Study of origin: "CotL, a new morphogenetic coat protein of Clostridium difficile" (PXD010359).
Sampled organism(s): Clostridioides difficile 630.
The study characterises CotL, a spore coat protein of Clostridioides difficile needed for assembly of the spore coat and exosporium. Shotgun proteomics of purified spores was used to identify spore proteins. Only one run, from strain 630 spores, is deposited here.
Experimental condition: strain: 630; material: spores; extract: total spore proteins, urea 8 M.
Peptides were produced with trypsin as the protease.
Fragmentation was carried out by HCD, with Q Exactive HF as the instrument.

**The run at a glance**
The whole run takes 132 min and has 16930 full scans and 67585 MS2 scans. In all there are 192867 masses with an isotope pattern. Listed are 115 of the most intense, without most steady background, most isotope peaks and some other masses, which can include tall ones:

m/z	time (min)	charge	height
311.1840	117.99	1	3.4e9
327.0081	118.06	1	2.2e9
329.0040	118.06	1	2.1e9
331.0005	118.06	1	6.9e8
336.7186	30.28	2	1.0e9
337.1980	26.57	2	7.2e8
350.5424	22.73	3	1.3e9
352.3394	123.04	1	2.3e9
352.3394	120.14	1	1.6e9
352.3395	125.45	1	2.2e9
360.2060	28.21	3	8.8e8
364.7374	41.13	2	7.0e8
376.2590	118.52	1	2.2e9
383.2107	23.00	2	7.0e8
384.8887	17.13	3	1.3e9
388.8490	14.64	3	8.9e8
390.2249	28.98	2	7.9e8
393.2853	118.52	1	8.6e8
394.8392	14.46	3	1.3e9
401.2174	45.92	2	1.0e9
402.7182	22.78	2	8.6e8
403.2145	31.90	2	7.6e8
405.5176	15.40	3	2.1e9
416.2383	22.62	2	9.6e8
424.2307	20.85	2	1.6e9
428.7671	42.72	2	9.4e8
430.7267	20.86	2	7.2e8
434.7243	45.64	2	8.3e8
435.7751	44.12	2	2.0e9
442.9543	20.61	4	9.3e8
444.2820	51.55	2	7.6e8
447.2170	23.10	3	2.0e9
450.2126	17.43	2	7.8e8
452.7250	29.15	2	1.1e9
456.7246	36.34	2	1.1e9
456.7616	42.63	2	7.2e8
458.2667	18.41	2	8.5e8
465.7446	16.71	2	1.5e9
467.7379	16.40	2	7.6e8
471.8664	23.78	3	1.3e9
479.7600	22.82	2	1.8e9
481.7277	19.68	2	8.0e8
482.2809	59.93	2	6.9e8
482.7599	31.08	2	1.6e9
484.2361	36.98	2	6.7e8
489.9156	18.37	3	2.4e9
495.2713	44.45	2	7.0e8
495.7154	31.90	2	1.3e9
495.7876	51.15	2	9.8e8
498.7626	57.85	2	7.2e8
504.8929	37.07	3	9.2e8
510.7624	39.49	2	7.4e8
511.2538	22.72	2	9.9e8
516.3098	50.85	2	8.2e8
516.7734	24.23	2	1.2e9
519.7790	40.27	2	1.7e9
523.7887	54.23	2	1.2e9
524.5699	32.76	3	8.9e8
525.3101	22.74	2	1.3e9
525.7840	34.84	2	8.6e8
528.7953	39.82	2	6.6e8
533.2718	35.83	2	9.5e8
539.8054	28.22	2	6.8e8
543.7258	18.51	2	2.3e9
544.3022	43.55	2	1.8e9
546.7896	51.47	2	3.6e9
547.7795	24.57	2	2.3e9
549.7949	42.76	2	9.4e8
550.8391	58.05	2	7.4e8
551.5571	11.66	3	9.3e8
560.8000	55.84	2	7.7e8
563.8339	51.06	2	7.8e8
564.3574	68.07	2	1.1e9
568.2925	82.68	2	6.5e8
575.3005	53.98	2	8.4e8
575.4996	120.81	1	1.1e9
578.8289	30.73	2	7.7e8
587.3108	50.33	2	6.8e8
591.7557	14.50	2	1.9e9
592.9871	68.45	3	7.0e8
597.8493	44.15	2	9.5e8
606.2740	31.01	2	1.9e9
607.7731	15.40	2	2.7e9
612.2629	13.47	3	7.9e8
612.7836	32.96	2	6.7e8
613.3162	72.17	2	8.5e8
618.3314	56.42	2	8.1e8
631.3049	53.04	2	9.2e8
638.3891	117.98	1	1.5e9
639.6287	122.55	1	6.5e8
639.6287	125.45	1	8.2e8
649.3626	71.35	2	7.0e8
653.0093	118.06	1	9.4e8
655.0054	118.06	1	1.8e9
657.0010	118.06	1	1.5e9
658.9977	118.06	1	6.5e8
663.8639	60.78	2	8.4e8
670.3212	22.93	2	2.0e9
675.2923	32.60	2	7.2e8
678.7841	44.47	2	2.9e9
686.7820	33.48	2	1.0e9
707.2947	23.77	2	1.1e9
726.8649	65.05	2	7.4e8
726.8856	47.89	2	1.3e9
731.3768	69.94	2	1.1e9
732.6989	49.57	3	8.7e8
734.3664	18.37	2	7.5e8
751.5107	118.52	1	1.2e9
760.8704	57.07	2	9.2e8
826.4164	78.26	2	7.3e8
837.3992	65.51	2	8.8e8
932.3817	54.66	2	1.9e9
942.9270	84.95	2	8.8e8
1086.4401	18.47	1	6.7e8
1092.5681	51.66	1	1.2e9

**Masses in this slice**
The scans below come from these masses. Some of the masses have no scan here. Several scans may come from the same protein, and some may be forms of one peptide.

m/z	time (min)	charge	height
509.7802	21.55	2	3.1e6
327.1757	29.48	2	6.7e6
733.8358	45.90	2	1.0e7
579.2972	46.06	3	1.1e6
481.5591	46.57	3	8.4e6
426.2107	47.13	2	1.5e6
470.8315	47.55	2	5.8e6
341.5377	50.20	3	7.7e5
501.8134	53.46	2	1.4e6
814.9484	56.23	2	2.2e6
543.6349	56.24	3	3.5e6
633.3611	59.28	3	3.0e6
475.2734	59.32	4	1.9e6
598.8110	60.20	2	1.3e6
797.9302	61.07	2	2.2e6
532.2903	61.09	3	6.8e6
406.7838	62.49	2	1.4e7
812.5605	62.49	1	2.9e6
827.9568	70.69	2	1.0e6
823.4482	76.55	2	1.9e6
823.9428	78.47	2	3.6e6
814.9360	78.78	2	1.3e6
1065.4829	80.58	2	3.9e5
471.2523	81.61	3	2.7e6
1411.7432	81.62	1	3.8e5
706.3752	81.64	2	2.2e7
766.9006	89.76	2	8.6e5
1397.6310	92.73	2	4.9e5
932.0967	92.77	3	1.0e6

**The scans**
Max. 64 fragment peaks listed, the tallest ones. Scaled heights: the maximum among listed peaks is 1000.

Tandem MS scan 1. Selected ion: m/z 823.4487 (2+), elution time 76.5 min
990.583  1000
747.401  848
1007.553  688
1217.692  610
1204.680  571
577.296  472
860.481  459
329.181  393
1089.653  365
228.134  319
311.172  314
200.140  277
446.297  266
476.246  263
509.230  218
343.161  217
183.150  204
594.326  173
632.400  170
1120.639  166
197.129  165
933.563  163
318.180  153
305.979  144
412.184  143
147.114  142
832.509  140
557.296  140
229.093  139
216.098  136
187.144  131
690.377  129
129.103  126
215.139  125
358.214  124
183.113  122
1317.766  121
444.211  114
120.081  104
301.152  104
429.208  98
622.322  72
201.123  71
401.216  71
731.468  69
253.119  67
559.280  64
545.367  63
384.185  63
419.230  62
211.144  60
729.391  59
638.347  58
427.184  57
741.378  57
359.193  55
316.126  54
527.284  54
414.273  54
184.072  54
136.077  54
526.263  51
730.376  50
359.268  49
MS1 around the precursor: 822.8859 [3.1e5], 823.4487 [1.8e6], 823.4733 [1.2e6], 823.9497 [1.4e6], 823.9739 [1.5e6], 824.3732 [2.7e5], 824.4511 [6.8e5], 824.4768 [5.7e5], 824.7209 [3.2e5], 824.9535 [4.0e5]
Fragment assignments:
147.114 y1+
318.180 y3+
419.230 y4+
476.246 y5+
577.296 y6+
690.377 y7+
747.401 y8+
860.481 y9+
1007.553 y10+
1120.639 y11+
1217.692 y12+
201.123 b2+
429.208 b4+
526.263 b5+
129.103 y1-H2O+
301.152 y3-NH3+
401.216 y4-H2O+
559.280 y6-H2O+
729.391 y8-H2O+
730.376 y8-NH3+
183.113 b2-H2O+
412.184 b4-NH3+
509.230 b5-NH3+
622.322 b6-NH3+
183.150 int. PI-CO
187.144 int. IT-CO
197.129 int. IT-H2O
211.144 int. PI
215.139 int. IT
216.098 int. TN
229.093 int. NN
316.126 int. SNN
329.181 int. GITG
358.214 int. PIF
120.081 F immonium
Possible sequences:
- LSNNPIFIGITGTNGK | 99%

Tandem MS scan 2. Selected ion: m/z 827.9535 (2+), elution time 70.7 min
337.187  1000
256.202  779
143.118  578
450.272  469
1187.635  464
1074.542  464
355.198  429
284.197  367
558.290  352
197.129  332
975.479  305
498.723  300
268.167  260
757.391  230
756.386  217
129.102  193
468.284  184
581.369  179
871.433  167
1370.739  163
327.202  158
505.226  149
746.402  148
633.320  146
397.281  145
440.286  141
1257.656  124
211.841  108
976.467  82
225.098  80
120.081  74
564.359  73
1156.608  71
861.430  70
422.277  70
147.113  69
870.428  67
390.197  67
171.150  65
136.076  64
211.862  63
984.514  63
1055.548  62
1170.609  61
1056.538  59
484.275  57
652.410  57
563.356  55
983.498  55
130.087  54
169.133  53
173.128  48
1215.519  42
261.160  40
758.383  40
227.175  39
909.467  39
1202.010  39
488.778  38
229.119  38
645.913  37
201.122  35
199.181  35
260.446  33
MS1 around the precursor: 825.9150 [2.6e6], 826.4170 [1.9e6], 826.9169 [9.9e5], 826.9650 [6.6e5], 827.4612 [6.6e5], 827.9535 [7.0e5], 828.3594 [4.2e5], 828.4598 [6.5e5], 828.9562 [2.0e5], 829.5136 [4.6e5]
Fragment assignments:
147.113 y1+
261.160 y2+
390.197 y3+
505.226 y4+
633.320 y5+
746.402 y6+
861.430 y7+
975.479 y8+
1074.542 y9+
1187.635 y10+
197.129 b2+
268.167 b3+
355.198 b4+
468.284 b5+
581.369 b6+
129.102 y1-H2O+
130.087 y1-NH3+
1056.538 y9-H2O+
1170.609 y10-NH3+
1370.739 y12-NH3+
337.187 b4-H2O+
450.272 b5-H2O+
563.356 b6-H2O+
169.133 a2+
327.202 a4+
440.286 a5+
173.128 int. SI-CO
199.181 int. II-CO
201.122 int. SI
227.175 int. II
229.119 int. DI
Possible sequences:
- (+26)-LGASIIVNDIKDENK | 90%

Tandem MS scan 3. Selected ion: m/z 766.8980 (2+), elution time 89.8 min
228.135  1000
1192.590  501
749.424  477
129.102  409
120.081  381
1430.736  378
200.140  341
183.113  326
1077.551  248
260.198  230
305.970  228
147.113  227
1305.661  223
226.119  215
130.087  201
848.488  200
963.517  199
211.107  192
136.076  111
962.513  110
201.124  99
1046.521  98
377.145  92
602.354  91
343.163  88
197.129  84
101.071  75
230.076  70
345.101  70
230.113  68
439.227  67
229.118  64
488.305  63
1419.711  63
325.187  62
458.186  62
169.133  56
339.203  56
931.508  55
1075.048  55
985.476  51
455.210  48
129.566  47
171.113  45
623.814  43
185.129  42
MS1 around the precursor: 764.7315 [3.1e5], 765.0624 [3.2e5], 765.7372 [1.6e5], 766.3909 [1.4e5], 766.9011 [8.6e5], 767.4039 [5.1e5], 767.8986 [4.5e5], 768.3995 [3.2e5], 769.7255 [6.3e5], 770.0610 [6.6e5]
Fragment assignments:
147.113 y1+
260.198 y2+
488.305 y4+
602.354 y5+
749.424 y6+
848.488 y7+
963.517 y8+
1077.551 y9+
1192.590 y10+
1305.661 y11+
1419.711 y12+
228.135 b2+
129.102 y1-H2O+
130.087 y1-NH3+
211.107 b2-NH3+
439.227 b4-NH3+
200.140 a2+
201.124 int. ID-CO
229.118 int. ID
230.076 int. DN
343.163 int. NID
377.145 int. FND
458.186 int. IDND
120.081 F immonium
Possible sequences:
- INIDNDVFNDILK | 99%

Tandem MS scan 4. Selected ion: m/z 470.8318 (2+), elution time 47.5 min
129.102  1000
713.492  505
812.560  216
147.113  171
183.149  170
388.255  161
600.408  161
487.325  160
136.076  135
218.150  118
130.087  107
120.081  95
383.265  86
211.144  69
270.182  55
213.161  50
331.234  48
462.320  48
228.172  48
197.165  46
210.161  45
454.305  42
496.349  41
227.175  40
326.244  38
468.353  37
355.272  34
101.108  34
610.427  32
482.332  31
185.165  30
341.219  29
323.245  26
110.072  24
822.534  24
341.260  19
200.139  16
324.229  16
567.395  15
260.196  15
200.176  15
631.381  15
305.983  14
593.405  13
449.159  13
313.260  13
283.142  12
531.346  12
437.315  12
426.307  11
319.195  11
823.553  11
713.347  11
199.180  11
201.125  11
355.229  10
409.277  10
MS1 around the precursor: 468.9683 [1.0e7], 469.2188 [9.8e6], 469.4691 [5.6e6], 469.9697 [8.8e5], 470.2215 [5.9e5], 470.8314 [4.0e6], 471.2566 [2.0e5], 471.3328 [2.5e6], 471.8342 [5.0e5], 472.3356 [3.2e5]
Fragment assignments:
147.113 y1+
218.150 y2+
331.234 y3+
388.255 y4+
487.325 y5+
600.408 y6+
713.492 y7+
812.560 y8+
228.172 b2+
610.427 b6+
129.102 y1-H2O+
130.087 y1-NH3+
200.139 y2-H2O+
201.125 y2-NH3+
210.161 b2-H2O+
211.144 b2-NH3+
323.245 b3-H2O+
324.229 b3-NH3+
437.315 b4-NH3+
593.405 b6-NH3+
101.108 a1+
200.176 a2+
313.260 a3+
462.320 parent-NH3++
185.165 int. VL-CO
199.180 int. LL-CO
213.161 int. VL
227.175 int. LL
270.182 int. LVG
326.244 int. VLL
341.219 int. VGLA
383.265 int. LLVG
Possible sequences:
- KVLLVGLAK | 99%

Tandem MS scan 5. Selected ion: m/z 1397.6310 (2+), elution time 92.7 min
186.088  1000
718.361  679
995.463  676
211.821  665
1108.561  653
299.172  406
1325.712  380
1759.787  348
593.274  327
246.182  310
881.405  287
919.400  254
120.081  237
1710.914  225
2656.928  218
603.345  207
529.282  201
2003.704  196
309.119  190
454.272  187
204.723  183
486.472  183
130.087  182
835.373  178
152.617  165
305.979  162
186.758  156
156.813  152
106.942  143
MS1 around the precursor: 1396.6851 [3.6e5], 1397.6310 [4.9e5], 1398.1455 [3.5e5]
Fragment assignments:
246.182 y2+
603.345 y5+
718.361 y6+
995.463 y8+
1108.561 y9+
186.088 b2+
299.172 b3+
593.274 b5+
130.087 y1-NH3+
529.282 b5-CH4SO+
919.400 b8-H2O+
120.081 F immonium
Possible sequences:
- ANIFM(ox)N(deam)QTVEDFC(cam)VLNYDDEIVK | 60%
- ANIFM(ox)NQ(deam)TVEDFC(cam)VLNYDDEIVK | 15%
- ANIFM(ox)NQTVEDFC(cam)VLNYDDEIVK selected as M+1 | 15%
A deamidated peptide is hard to tell from a heavier isotope of the unmodified one.

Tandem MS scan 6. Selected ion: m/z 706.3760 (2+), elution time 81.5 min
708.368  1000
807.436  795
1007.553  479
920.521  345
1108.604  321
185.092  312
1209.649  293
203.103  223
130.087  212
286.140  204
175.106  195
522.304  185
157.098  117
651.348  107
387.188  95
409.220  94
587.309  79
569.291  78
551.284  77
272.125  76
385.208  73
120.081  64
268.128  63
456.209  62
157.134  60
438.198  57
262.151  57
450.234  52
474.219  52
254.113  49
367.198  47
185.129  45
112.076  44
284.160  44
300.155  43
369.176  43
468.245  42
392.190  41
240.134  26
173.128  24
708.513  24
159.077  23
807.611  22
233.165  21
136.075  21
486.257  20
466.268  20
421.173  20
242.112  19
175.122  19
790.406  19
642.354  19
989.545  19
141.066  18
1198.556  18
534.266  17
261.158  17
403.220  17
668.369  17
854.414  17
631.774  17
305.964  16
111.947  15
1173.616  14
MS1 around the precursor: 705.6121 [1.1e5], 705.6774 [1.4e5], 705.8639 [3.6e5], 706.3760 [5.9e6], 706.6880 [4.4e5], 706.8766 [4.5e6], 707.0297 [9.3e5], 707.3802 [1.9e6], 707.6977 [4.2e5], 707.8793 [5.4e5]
Fragment assignments:
262.151 y2+
409.220 y3+
522.304 y4+
651.348 y5+
708.368 y6+
807.436 y7+
920.521 y8+
1007.553 y9+
1108.604 y10+
1209.649 y11+
203.103 b2+
392.190 y3-NH3+
790.406 y7-NH3+
989.545 y9-H2O+
185.092 b2-H2O+
286.140 b3-H2O+
387.188 b4-H2O+
474.219 b5-H2O+
587.309 b6-H2O+
175.106 a2+
157.098 int. VG
233.165 int. IF-CO
261.158 int. IF
300.155 int. GEI
403.220 int. TTSL
120.081 F immonium
Possible sequences:
- TTTTSLVGEIFSR | 99%

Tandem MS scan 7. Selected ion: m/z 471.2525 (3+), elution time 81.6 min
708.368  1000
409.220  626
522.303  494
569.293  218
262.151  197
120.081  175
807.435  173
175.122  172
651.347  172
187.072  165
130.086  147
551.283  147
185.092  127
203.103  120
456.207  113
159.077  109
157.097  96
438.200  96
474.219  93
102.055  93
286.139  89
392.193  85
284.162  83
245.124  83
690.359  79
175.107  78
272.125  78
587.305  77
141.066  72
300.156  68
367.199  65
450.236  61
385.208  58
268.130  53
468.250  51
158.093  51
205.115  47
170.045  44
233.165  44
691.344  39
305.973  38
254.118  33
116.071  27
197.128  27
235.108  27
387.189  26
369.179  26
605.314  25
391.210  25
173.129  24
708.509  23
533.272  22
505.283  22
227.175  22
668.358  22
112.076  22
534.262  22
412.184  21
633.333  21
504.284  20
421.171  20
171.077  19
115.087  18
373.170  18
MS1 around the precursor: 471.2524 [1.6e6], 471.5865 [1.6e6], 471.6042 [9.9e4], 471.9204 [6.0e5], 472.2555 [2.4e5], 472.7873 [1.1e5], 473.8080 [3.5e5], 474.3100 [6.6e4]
Same neutral mass as scan 6, at another charge and at about the same time. Shared peaks include that scan's b2+, y2+, y3+, y4+, y5+, y6+ and y7+.
Fragment assignments:
175.122 y1+
262.151 y2+
409.220 y3+
205.115 y3++
522.303 y4+
651.347 y5+
708.368 y6+
807.435 y7+
504.284 y9++
203.103 b2+
605.314 b6+
158.093 y1-NH3+
245.124 y2-NH3+
391.210 y3-H2O+
392.193 y3-NH3+
633.333 y5-H2O+
690.359 y6-H2O+
691.344 y6-NH3+
185.092 b2-H2O+
286.139 b3-H2O+
387.189 b4-H2O+
474.219 b5-H2O+
587.305 b6-H2O+
175.107 a2+
157.097 int. VG
159.077 int. GE-CO
187.072 int. GE
235.108 int. FS
300.156 int. GEI
102.055 E immonium
120.081 F immonium
Possible sequences:
- TTTTSLVGEIFSR | 99%

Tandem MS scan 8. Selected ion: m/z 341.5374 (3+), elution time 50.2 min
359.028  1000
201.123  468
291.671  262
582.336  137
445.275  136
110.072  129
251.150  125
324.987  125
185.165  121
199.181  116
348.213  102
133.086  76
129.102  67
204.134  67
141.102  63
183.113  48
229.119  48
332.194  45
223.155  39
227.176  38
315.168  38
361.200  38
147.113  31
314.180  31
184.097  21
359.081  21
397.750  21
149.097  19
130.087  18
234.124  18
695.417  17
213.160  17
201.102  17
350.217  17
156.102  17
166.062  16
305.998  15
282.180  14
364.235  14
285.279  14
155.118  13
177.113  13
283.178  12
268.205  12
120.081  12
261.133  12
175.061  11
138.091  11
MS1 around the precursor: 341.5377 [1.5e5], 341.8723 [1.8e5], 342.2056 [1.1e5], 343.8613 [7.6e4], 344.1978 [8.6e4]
Fragment assignments:
147.113 y1+
204.134 y2+
332.194 y3+
445.275 y4+
582.336 y5+
291.671 y5++
695.417 y6+
348.213 y6++
397.750 y7++
229.119 b2+
129.102 y1-H2O+
130.087 y1-NH3+
314.180 y3-H2O+
315.168 y3-NH3+
201.123 a2+
185.165 int. LV-CO
213.160 int. LV
223.155 int. LH-CO
251.150 int. LH
350.217 int. VLH
364.235 int. LHL
110.072 H immonium
Possible sequences:
- DLVLHLQGK | 99%

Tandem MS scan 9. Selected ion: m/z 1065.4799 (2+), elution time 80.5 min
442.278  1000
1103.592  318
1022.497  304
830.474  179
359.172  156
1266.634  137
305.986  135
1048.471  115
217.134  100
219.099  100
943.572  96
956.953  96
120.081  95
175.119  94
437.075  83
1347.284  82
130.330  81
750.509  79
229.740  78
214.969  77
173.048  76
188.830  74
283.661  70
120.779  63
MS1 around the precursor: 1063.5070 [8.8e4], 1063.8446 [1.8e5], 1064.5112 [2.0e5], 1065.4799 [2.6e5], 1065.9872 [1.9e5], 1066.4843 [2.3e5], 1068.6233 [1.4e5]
Fragment assignments:
175.119 y1+
442.278 y4+
830.474 y8+
943.572 y9+
1103.592 y10+
1266.634 y11+
956.953 y16++
359.172 int. PFN
120.081 F immonium
Possible sequences:
- GC(cam)PFNC(cam)QYC(cam)LSSTIPGLR | 90%

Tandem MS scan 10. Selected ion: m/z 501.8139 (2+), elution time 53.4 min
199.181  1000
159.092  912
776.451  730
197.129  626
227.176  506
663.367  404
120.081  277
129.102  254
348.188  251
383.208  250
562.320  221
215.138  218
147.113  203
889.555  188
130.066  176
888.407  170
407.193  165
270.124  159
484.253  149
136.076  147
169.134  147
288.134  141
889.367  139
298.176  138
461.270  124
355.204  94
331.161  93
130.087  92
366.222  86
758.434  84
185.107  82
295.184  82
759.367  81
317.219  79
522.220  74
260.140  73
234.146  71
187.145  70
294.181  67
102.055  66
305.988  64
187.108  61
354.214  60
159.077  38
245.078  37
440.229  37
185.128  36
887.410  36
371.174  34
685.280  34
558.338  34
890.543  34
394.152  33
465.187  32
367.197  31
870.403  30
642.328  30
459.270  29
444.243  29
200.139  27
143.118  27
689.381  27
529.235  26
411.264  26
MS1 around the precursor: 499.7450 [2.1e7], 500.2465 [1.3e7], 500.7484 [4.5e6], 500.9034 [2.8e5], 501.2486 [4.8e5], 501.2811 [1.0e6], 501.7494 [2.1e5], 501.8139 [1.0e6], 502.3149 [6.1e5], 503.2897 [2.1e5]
Fragment assignments:
147.113 y1+
234.146 y2+
348.188 y3+
461.270 y4+
562.320 y5+
663.367 y6+
776.451 y7+
227.176 b2+
129.102 y1-H2O+
130.087 y1-NH3+
331.161 y3-NH3+
444.243 y4-NH3+
758.434 y7-H2O+
199.181 a2+
Possible sequences:
- ILLTTLNSK | 99%

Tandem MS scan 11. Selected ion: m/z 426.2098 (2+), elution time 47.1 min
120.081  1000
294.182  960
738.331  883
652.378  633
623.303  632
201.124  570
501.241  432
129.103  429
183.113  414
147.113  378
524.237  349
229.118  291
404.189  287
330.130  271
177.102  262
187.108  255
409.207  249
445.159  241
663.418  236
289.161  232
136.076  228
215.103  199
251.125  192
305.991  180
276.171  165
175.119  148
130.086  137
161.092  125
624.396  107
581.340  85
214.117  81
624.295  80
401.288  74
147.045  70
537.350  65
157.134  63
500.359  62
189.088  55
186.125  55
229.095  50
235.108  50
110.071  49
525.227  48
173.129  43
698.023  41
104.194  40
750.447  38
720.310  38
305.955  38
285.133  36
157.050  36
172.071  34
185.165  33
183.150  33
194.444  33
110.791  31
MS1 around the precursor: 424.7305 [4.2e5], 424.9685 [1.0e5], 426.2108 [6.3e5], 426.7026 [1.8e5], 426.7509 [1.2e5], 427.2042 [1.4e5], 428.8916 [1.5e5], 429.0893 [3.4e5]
Fragment assignments:
147.113 y1+
294.182 y2+
409.207 y3+
524.237 y4+
623.303 y5+
738.331 y6+
229.118 b2+
129.103 y1-H2O+
130.086 y1-NH3+
276.171 y2-H2O+
720.310 y6-H2O+
201.124 a2+
187.108 int. DV-CO
215.103 int. DV
330.130 int. DVD
445.159 int. DVDD
120.081 F immonium
Possible sequences:
- LDVDDFK | 99%

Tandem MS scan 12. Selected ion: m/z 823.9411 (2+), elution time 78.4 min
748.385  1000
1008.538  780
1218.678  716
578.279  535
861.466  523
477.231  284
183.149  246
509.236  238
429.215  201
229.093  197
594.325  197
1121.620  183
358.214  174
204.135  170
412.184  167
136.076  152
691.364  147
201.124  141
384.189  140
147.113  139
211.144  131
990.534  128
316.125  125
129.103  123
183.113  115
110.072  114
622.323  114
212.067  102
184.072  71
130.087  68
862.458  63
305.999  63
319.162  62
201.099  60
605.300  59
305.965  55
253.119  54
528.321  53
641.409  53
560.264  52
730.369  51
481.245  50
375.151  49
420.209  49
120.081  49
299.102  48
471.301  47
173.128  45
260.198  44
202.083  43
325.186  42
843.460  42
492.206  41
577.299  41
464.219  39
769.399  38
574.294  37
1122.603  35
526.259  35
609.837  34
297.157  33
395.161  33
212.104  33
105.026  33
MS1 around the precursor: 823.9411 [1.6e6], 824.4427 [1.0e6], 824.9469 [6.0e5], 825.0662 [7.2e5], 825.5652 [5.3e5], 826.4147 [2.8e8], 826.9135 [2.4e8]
Compared with scan 1, this peptide measures about 0.98 Da heavier. Shared peaks include that scan's b2+, b4+, b5+ and y1+. Shifted by that mass: scan 1's y3+ to 319.162, y4+ to 420.209, y5+ to 477.231, y6+ to 578.279, y7+ to 691.364.
Fragment assignments:
147.113 y1+
204.135 y2+
319.162 y3+
420.209 y4+
477.231 y5+
578.279 y6+
691.364 y7+
748.385 y8+
861.466 y9+
1008.538 y10+
1121.620 y11+
1218.678 y12+
609.837 y12++
201.124 b2+
429.215 b4+
526.259 b5+
129.103 y1-H2O+
130.087 y1-NH3+
560.264 y6-H2O+
730.369 y8-H2O+
843.460 y9-H2O+
990.534 y10-H2O+
183.113 b2-H2O+
297.157 b3-H2O+
412.184 b4-NH3+
509.236 b5-NH3+
622.323 b6-NH3+
173.128 a2+
183.149 int. PI-CO
184.072 int. SN-H2O
201.099 int. NN-CO
202.083 int. SN
211.144 int. PI
212.104 int. NP
229.093 int. NN
316.125 int. SNN
325.186 int. NPI
358.214 int. PIF
375.151 int. TGTN(deam)
471.301 int. PIFI
528.321 int. PIFIG
120.081 F immonium
Possible sequences:
- LSNNPIFIGITGTN(deam)GK | 99%

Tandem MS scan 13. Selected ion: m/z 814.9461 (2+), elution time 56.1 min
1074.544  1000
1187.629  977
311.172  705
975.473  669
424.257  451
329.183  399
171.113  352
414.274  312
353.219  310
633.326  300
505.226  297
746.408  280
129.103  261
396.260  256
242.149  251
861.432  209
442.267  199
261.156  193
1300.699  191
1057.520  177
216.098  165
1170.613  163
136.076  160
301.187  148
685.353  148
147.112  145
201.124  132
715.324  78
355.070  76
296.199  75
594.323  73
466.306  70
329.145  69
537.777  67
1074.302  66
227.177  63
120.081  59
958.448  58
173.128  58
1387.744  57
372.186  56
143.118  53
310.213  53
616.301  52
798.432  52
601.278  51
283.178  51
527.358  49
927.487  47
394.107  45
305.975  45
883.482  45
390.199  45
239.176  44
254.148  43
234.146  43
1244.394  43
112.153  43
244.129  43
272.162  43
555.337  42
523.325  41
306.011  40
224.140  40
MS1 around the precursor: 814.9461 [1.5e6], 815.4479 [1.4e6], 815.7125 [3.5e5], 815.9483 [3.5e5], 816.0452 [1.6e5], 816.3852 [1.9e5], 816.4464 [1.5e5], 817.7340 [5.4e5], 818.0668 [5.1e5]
Relative to scan 2, this peptide measures about 26.01 Da lighter. The peaks in common include scan 2's y3+, y4+, y5+, y6+, y7+, y8+, y9+ and y10+. Shifted by that mass: that scan's b2+ to 171.113, b3+ to 242.149, b4+ to 329.183, b5+ to 442.267.
Fragment assignments:
147.112 y1+
261.156 y2+
390.199 y3+
505.226 y4+
633.326 y5+
746.408 y6+
861.432 y7+
975.473 y8+
1074.544 y9+
537.777 y9++
1187.629 y10+
594.323 y10++
1387.744 y12+
171.113 b2+
242.149 b3+
329.183 b4+
442.267 b5+
883.482 b9+
129.103 y1-H2O+
244.129 y2-NH3+
372.186 y3-H2O+
958.448 y8-NH3+
1057.520 y9-NH3+
1170.613 y10-NH3+
224.140 b3-H2O+
311.172 b4-H2O+
424.257 b5-H2O+
143.118 a2+
301.187 a4+
414.274 a5+
173.128 int. SI-CO
201.124 int. SI
216.098 int. GAS
227.177 int. II
254.148 int. ASI-H2O
272.162 int. ASI
329.145 int. VND
Possible sequences:
- LGASIIVNDIKDENK | 99%

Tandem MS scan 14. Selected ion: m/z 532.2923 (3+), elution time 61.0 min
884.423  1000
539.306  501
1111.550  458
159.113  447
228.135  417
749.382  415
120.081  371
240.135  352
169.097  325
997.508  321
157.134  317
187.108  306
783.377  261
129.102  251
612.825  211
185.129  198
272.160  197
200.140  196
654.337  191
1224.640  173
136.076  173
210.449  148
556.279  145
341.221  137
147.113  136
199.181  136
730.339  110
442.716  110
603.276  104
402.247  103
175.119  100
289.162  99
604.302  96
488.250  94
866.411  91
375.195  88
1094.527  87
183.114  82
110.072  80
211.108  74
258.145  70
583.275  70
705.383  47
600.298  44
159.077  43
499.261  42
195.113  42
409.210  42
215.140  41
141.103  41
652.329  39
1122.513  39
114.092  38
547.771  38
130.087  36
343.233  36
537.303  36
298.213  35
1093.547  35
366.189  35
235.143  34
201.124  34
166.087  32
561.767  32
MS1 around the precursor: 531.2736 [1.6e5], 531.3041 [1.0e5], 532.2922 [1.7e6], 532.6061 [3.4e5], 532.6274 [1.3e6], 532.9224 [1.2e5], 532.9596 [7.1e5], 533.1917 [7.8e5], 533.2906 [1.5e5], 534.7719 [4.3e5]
Fragment assignments:
175.119 y1+
289.162 y2+
402.247 y3+
539.306 y4+
654.337 y5+
783.377 y6+
884.423 y7+
442.716 y7++
997.508 y8+
499.261 y8++
1111.550 y9+
556.279 y9++
1224.640 y10+
612.825 y10++
187.108 b2+
258.145 b3+
866.411 y7-H2O+
1093.547 y9-H2O+
1094.527 y9-NH3+
547.771 y9-NH3++
604.302 y10-NH3++
169.097 b2-H2O+
240.135 b3-H2O+
159.113 a2+
157.134 int. AI-CO
159.077 int. SA
185.129 int. AI
200.140 int. LN-CO
215.140 int. IT
228.135 int. LN
272.160 int. SAI
298.213 int. AIL
341.221 int. ILN
110.072 H immonium
Possible sequences:
- VSAILNITEDHLNR | 99%

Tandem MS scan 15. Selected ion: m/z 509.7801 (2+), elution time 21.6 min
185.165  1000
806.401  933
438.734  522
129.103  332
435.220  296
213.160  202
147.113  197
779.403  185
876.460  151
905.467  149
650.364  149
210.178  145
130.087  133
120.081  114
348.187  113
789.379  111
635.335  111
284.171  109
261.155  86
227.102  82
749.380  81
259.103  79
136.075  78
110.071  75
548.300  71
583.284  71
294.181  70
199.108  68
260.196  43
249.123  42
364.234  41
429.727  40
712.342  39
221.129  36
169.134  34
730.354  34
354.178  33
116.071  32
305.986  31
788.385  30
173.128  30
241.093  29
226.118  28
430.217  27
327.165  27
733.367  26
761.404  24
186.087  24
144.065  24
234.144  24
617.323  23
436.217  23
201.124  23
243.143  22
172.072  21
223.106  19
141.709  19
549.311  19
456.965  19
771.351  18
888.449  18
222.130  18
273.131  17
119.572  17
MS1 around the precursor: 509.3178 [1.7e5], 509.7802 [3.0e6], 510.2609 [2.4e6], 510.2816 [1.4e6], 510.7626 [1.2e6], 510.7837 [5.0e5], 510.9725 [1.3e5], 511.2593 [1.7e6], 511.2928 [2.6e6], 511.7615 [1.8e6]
Fragment assignments:
147.113 y1+
261.155 y2+
348.187 y3+
435.220 y4+
548.300 y5+
635.335 y6+
749.380 y7+
806.401 y8+
905.467 y9+
213.160 b2+
129.103 y1-H2O+
130.087 y1-NH3+
243.143 y2-H2O+
617.323 y6-H2O+
788.385 y8-H2O+
789.379 y8-NH3+
888.449 y9-NH3+
185.165 a2+
172.072 int. GN
173.128 int. SI-CO
201.124 int. SI
241.093 int. GNS-H2O
259.103 int. GNS
Possible sequences:
- LVGNSISSNK | 99%

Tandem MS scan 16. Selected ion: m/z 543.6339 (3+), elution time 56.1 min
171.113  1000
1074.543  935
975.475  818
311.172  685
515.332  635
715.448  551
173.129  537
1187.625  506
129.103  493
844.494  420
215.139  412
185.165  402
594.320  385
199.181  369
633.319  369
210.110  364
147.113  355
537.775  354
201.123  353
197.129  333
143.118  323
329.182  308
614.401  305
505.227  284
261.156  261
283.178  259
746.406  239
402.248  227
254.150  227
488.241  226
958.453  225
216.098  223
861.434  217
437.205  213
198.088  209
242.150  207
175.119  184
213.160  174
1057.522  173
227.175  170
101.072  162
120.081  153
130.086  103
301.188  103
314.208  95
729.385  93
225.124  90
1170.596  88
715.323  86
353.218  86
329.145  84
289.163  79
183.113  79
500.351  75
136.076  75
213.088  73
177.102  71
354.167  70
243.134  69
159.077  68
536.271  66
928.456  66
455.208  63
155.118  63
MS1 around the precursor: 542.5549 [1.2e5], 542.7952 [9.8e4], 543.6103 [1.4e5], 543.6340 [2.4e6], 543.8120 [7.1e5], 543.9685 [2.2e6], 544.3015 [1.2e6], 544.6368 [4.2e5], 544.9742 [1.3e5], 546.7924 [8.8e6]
The same neutral mass as scan 13, in a different charge state and at about the same time. Recurring here: scan 13's y5+, y6+, y7+, y8+, y9+, y9++, y10+ and y10++.
Fragment assignments:
147.113 y1+
261.156 y2+
505.227 y4+
633.319 y5+
746.406 y6+
861.434 y7+
975.475 y8+
488.241 y8++
1074.543 y9+
537.775 y9++
1187.625 y10+
594.320 y10++
171.113 b2+
242.150 b3+
329.182 b4+
129.103 y1-H2O+
130.086 y1-NH3+
729.385 y6-NH3+
958.453 y8-NH3+
1057.522 y9-NH3+
1170.596 y10-NH3+
311.172 b4-H2O+
143.118 a2+
301.188 a4+
159.077 int. AS
173.129 int. SI-CO
183.113 int. SI-H2O
185.165 int. IV-CO
198.088 int. GAS-H2O
199.181 int. II-CO
201.123 int. SI
213.160 int. IV
216.098 int. GAS
227.175 int. II
314.208 int. SII
329.145 int. VND
Possible sequences:
- LGASIIVNDIKDENK | 99%

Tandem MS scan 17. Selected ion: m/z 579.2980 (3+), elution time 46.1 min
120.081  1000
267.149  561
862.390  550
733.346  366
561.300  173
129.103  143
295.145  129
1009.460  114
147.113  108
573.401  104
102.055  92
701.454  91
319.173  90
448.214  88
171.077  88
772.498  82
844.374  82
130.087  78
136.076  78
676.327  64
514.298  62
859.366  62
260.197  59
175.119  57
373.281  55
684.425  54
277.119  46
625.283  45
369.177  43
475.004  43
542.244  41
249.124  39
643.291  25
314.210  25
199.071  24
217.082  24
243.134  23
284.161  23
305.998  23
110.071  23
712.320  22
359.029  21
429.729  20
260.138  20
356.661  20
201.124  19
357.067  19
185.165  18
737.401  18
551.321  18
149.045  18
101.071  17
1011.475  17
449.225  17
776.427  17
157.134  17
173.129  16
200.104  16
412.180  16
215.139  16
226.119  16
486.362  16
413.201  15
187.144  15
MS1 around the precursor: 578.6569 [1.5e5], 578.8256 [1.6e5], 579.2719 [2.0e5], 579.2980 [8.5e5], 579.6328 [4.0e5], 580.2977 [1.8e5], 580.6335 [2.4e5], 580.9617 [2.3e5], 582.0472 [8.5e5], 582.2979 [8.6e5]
Fragment assignments: -
Possible sequences: unassigned
Part of the spectrum fits: FFEGDIEGSR/2 at m/z 578.77, with y1+ 175.119, b2+ 295.145, y3+ 319.173, y4+ 448.214, y5+ 561.300, y6+ 676.327, y7+ 733.346, y8+ 862.390, y9+ 1009.460

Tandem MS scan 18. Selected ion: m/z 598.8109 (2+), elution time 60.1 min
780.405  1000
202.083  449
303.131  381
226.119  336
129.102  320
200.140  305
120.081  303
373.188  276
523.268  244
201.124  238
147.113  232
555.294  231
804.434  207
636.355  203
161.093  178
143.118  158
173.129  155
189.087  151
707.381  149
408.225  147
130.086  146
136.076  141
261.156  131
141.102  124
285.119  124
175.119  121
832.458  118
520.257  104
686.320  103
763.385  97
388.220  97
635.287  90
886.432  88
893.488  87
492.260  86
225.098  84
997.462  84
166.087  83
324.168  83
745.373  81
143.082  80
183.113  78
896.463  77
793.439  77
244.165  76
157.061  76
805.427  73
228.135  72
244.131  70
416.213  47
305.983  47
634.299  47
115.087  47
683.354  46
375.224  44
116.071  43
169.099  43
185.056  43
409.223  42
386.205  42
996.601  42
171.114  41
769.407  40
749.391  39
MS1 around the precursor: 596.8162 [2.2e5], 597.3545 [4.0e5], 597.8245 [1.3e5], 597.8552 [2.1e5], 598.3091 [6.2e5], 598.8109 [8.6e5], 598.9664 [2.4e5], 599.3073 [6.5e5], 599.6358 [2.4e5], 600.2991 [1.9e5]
Fragment assignments:
147.113 y1+
261.156 y2+
408.225 y3+
555.294 y4+
683.354 y5+
780.405 y6+
893.488 y7+
189.087 b2+
303.131 b3+
416.213 b4+
129.102 y1-H2O+
130.086 y1-NH3+
244.131 y2-NH3+
763.385 y6-NH3+
285.119 b3-H2O+
161.093 a2+
388.220 a4+
373.188 int. PQF
520.257 int. PQFF
634.299 int. PQFFN
120.081 F immonium
Possible sequences:
- TSNIPQFFNK selected as M+1 | 99%

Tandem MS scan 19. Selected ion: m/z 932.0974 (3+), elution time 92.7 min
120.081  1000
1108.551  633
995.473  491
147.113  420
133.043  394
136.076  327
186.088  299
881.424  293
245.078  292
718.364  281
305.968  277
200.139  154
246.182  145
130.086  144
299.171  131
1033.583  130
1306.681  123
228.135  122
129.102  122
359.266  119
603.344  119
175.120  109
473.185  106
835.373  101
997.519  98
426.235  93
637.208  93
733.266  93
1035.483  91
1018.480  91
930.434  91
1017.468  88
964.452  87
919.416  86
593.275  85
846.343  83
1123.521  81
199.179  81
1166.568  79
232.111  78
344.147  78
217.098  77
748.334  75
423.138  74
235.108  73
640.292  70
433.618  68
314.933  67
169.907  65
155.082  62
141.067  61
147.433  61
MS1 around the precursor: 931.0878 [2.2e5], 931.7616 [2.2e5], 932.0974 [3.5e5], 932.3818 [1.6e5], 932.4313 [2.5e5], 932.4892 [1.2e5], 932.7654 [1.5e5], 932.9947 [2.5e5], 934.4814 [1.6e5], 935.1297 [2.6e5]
Fragment assignments:
147.113 y1+
246.182 y2+
359.266 y3+
718.364 y6+
881.424 y7+
995.473 y8+
1108.551 y9+
186.088 b2+
299.171 b3+
593.275 b5+
835.373 b7+
1035.483 b9+
129.102 y1-H2O+
130.086 y1-NH3+
200.139 int. NI-CO
228.135 int. NI
245.078 int. ED
344.147 int. VED
473.185 int. DDEI
120.081 F immonium
133.043 C(cam) immonium
136.076 Y immonium
Possible sequences:
- ANIFM(ox)NQTVEDFC(cam)VLNYDDEIVK selected as M+1 | 99%

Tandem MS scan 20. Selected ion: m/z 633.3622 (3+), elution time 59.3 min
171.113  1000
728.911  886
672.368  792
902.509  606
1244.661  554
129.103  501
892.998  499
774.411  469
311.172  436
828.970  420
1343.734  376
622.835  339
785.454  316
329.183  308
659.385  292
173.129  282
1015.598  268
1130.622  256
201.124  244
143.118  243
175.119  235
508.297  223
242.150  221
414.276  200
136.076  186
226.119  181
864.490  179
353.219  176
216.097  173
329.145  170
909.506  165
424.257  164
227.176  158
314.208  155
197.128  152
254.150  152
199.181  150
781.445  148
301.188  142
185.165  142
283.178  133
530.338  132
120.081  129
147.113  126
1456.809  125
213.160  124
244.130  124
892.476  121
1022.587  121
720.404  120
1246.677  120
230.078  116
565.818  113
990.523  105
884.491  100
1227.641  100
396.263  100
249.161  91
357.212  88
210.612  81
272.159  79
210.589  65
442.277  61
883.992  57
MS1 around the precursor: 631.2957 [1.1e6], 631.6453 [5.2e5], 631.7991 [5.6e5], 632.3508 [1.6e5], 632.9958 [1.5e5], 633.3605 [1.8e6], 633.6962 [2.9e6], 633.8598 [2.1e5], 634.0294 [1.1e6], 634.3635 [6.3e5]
Compared with scan 16, the neutral mass is about 269.18 Da heavier. Shared peaks include that scan's b2+, b3+ and b4+. Moved by the same mass: that scan's y2+ to 530.338 (y4+ here), y4+ to 774.411 (y6+ here), y5+ to 902.509 (y7+ here), y6+ to 1015.598 (y8+ here), y7+ to 1130.622 (y9+ here).
Fragment assignments:
175.119 y1+
530.338 y4+
659.385 y5+
774.411 y6+
902.509 y7+
1015.598 y8+
508.297 y8++
1130.622 y9+
565.818 y9++
1244.661 y10+
622.835 y10++
1343.734 y11+
672.368 y11++
1456.809 y12+
728.911 y12++
785.454 y13++
828.970 y14++
864.490 y15++
892.998 y16++
171.113 b2+
242.150 b3+
329.183 b4+
884.491 y7-H2O+
1227.641 y10-NH3+
720.404 y12-NH3++
883.992 y16-H2O++
311.172 b4-H2O+
424.257 b5-H2O+
143.118 a2+
301.188 a4+
173.129 int. SI-CO
185.165 int. IV-CO
199.181 int. II-CO
201.124 int. SI
213.160 int. IV
216.097 int. GAS
227.176 int. II
230.078 int. ND
244.130 int. KD
254.150 int. ASI-H2O
272.159 int. ASI
314.208 int. SII
329.145 int. VND
357.212 int. DIK
Possible sequences:
- LGASIIVNDIKDENKLR | 99%

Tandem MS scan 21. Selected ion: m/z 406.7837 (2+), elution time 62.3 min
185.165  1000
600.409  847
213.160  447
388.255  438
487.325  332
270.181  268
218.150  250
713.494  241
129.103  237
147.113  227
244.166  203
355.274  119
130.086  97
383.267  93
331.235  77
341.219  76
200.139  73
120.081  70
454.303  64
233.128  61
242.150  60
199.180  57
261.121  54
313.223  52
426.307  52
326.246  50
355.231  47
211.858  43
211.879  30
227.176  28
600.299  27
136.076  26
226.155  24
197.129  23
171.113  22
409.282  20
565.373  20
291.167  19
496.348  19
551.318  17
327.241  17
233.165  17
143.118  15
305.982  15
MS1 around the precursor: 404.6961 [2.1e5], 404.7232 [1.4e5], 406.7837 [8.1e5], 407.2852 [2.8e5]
Against scan 4, this peptide measures about 128.10 Da lighter. Recurring here: that scan's y1+, y2+, y3+, y4+, y5+, y6+ and y7+.
Fragment assignments:
147.113 y1+
218.150 y2+
331.235 y3+
388.255 y4+
487.325 y5+
244.166 y5++
600.409 y6+
713.494 y7+
213.160 b2+
326.246 b3+
129.103 y1-H2O+
130.086 y1-NH3+
200.139 y2-H2O+
313.223 y3-H2O+
185.165 a2+
143.118 int. GL-CO
171.113 int. GL
199.180 int. LL-CO
227.176 int. LL
242.150 int. GLA
270.181 int. LVG
341.219 int. VGLA
383.267 int. LLVG
Possible sequences:
- VLLVGLAK | 99%

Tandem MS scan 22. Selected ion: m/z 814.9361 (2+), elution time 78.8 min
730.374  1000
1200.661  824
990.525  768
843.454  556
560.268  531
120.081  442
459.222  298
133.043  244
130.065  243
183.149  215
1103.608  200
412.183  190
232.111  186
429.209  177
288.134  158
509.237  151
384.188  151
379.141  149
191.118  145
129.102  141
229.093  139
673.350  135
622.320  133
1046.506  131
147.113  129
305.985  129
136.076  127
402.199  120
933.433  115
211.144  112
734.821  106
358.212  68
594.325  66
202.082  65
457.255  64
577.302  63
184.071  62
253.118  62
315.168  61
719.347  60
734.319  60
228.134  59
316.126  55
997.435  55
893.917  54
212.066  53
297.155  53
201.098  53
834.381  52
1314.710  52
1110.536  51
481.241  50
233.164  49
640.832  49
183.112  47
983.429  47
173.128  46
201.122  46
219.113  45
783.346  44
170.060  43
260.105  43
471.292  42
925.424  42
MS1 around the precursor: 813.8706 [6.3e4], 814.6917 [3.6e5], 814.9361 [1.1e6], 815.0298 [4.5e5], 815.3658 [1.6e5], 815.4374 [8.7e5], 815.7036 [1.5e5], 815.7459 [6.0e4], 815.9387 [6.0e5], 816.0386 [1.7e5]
Against scan 1, the neutral mass is about 17.03 Da lighter. The peaks in common include scan 1's b2+, b4+ and y1+. Moved by the same mass: that scan's y4+ to 402.199, y5+ to 459.222, y6+ to 560.268, y7+ to 673.350, y8+ to 730.374.
Fragment assignments:
147.113 y1+
402.199 y4+
459.222 y5+
560.268 y6+
673.350 y7+
730.374 y8+
843.454 y9+
990.525 y10+
1103.608 y11+
1200.661 y12+
1314.710 y13+
201.122 b2+
315.168 b3+
429.209 b4+
129.102 y1-H2O+
384.188 y4-H2O+
183.112 b2-H2O+
297.155 b3-H2O+
412.183 b4-NH3+
509.237 b5-NH3+
622.320 b6-NH3+
173.128 a2+
183.149 int. PI-CO
184.071 int. SN-H2O
201.098 int. NN-CO
202.082 int. SN
211.144 int. PI
229.093 int. NN
316.126 int. SNN
358.212 int. PIF
120.081 F immonium
Possible sequences:
- LSNNPIFIGITGTN(-nh3)GK | 70%

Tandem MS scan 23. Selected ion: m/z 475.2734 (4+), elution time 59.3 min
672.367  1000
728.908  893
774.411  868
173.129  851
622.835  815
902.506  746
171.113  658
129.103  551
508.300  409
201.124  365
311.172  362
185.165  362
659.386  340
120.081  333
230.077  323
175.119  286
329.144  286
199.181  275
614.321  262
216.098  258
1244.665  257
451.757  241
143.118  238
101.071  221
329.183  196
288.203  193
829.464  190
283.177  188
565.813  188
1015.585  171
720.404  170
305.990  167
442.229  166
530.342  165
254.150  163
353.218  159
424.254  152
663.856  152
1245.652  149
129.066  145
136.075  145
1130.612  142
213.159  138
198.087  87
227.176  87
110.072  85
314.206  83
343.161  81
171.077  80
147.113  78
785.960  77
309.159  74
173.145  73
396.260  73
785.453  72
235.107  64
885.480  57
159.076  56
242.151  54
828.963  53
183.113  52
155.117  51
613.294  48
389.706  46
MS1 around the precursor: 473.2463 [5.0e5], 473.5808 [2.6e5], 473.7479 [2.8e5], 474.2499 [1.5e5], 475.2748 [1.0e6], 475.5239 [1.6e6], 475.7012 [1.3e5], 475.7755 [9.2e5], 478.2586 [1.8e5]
Same neutral mass as scan 20, at another charge and at about the same time. Shared peaks include scan 20's y9+, y9++, y10+, y10++, y11++, y12++, y13++ and y14++.
Fragment assignments:
175.119 y1+
288.203 y2+
530.342 y4+
659.386 y5+
774.411 y6+
902.506 y7+
451.757 y7++
1015.585 y8+
508.300 y8++
1130.612 y9+
565.813 y9++
1244.665 y10+
622.835 y10++
672.367 y11++
728.908 y12++
785.453 y13++
828.963 y14++
171.113 b2+
242.151 b3+
329.183 b4+
885.480 y7-NH3+
614.321 y10-NH3++
663.856 y11-NH3++
720.404 y12-NH3++
311.172 b4-H2O+
424.254 b5-H2O+
143.118 a2+
101.071 int. GA-CO
129.066 int. GA
159.076 int. AS
173.129 int. SI-CO
183.113 int. SI-H2O
185.165 int. IV-CO
198.087 int. GAS-H2O
199.181 int. II-CO
201.124 int. SI
213.159 int. IV
216.098 int. GAS
227.176 int. II
230.077 int. ND
314.206 int. SII
329.144 int. VND
343.161 int. NDI
442.229 int. IVND
785.960 y13++ 13C
Possible sequences:
- LGASIIVNDIKDENKLR | 99%

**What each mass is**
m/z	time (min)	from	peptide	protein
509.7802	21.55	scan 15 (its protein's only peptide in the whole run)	LVGNSISSNK	tuaG (rests on one peptide)
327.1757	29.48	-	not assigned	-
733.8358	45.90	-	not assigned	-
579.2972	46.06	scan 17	not assigned	-
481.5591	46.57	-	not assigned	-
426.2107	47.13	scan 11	LDVDDFK	Radical SAM domain-containing protein (Q189Q5)
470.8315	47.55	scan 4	KVLLVGLAK	murD
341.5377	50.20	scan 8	DLVLHLQGK	Radical SAM domain-containing protein (Q189Q5)
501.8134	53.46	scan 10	ILLTTLNSK	Radical SAM domain-containing protein (Q189Q5)
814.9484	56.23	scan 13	LGASIIVNDIKDENK	murD
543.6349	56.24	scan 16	LGASIIVNDIKDENK	murD
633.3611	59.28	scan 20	LGASIIVNDIKDENKLR	murD
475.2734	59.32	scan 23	LGASIIVNDIKDENKLR	murD
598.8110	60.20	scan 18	TSNIPQFFNK selected as M+1	Radical SAM domain-containing protein (Q189Q5)
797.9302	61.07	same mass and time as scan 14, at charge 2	VSAILNITEDHLNR	murD
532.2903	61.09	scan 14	VSAILNITEDHLNR	murD
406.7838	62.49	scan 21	VLLVGLAK	murD
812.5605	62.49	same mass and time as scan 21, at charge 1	VLLVGLAK	murD
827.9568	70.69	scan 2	(+26)-LGASIIVNDIKDENK	murD
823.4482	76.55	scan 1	LSNNPIFIGITGTNGK	murD
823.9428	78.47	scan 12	LSNNPIFIGITGTN(deam)GK	murD
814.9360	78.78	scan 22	LSNNPIFIGITGTN(-nh3)GK (uncertain)	murD, if the peptide is right
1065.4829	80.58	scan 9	GC(cam)PFNC(cam)QYC(cam)LSSTIPGLR	Radical SAM domain-containing protein (Q189Q5)
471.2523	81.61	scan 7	TTTTSLVGEIFSR	murD
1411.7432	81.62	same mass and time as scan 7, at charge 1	TTTTSLVGEIFSR	murD
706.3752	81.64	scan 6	TTTTSLVGEIFSR	murD
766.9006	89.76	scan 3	INIDNDVFNDILK	Radical SAM domain-containing protein (Q189Q5)
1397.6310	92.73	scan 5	ANIFM(ox)N(deam)QTVEDFC(cam)VLNYDDEIVK (uncertain)	murD
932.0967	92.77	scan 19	ANIFM(ox)NQTVEDFC(cam)VLNYDDEIVK selected as M+1	murD

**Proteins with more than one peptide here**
- Scans 1, 2, 4, 5, 6, 7, 12, 13, 14, 16, 19, 20, 21 and 23: 8 peptides of UDP-N-acetylmuramoylalanine--D-glutamate ligase (murD, Q182Y7). These scans cover residues 7-15, 27-43, 105-133, 180-193 and 205-227 of its 451 residues. Scan 22 may belong here too.
- Scans 3, 8, 9, 10, 11 and 18: 6 peptides of Radical SAM domain-containing protein (CD630_07130, Q189Q5). These scans cover residues 3-11, 121-129, 185-202, 468-480 and 489-505 of its 584 residues.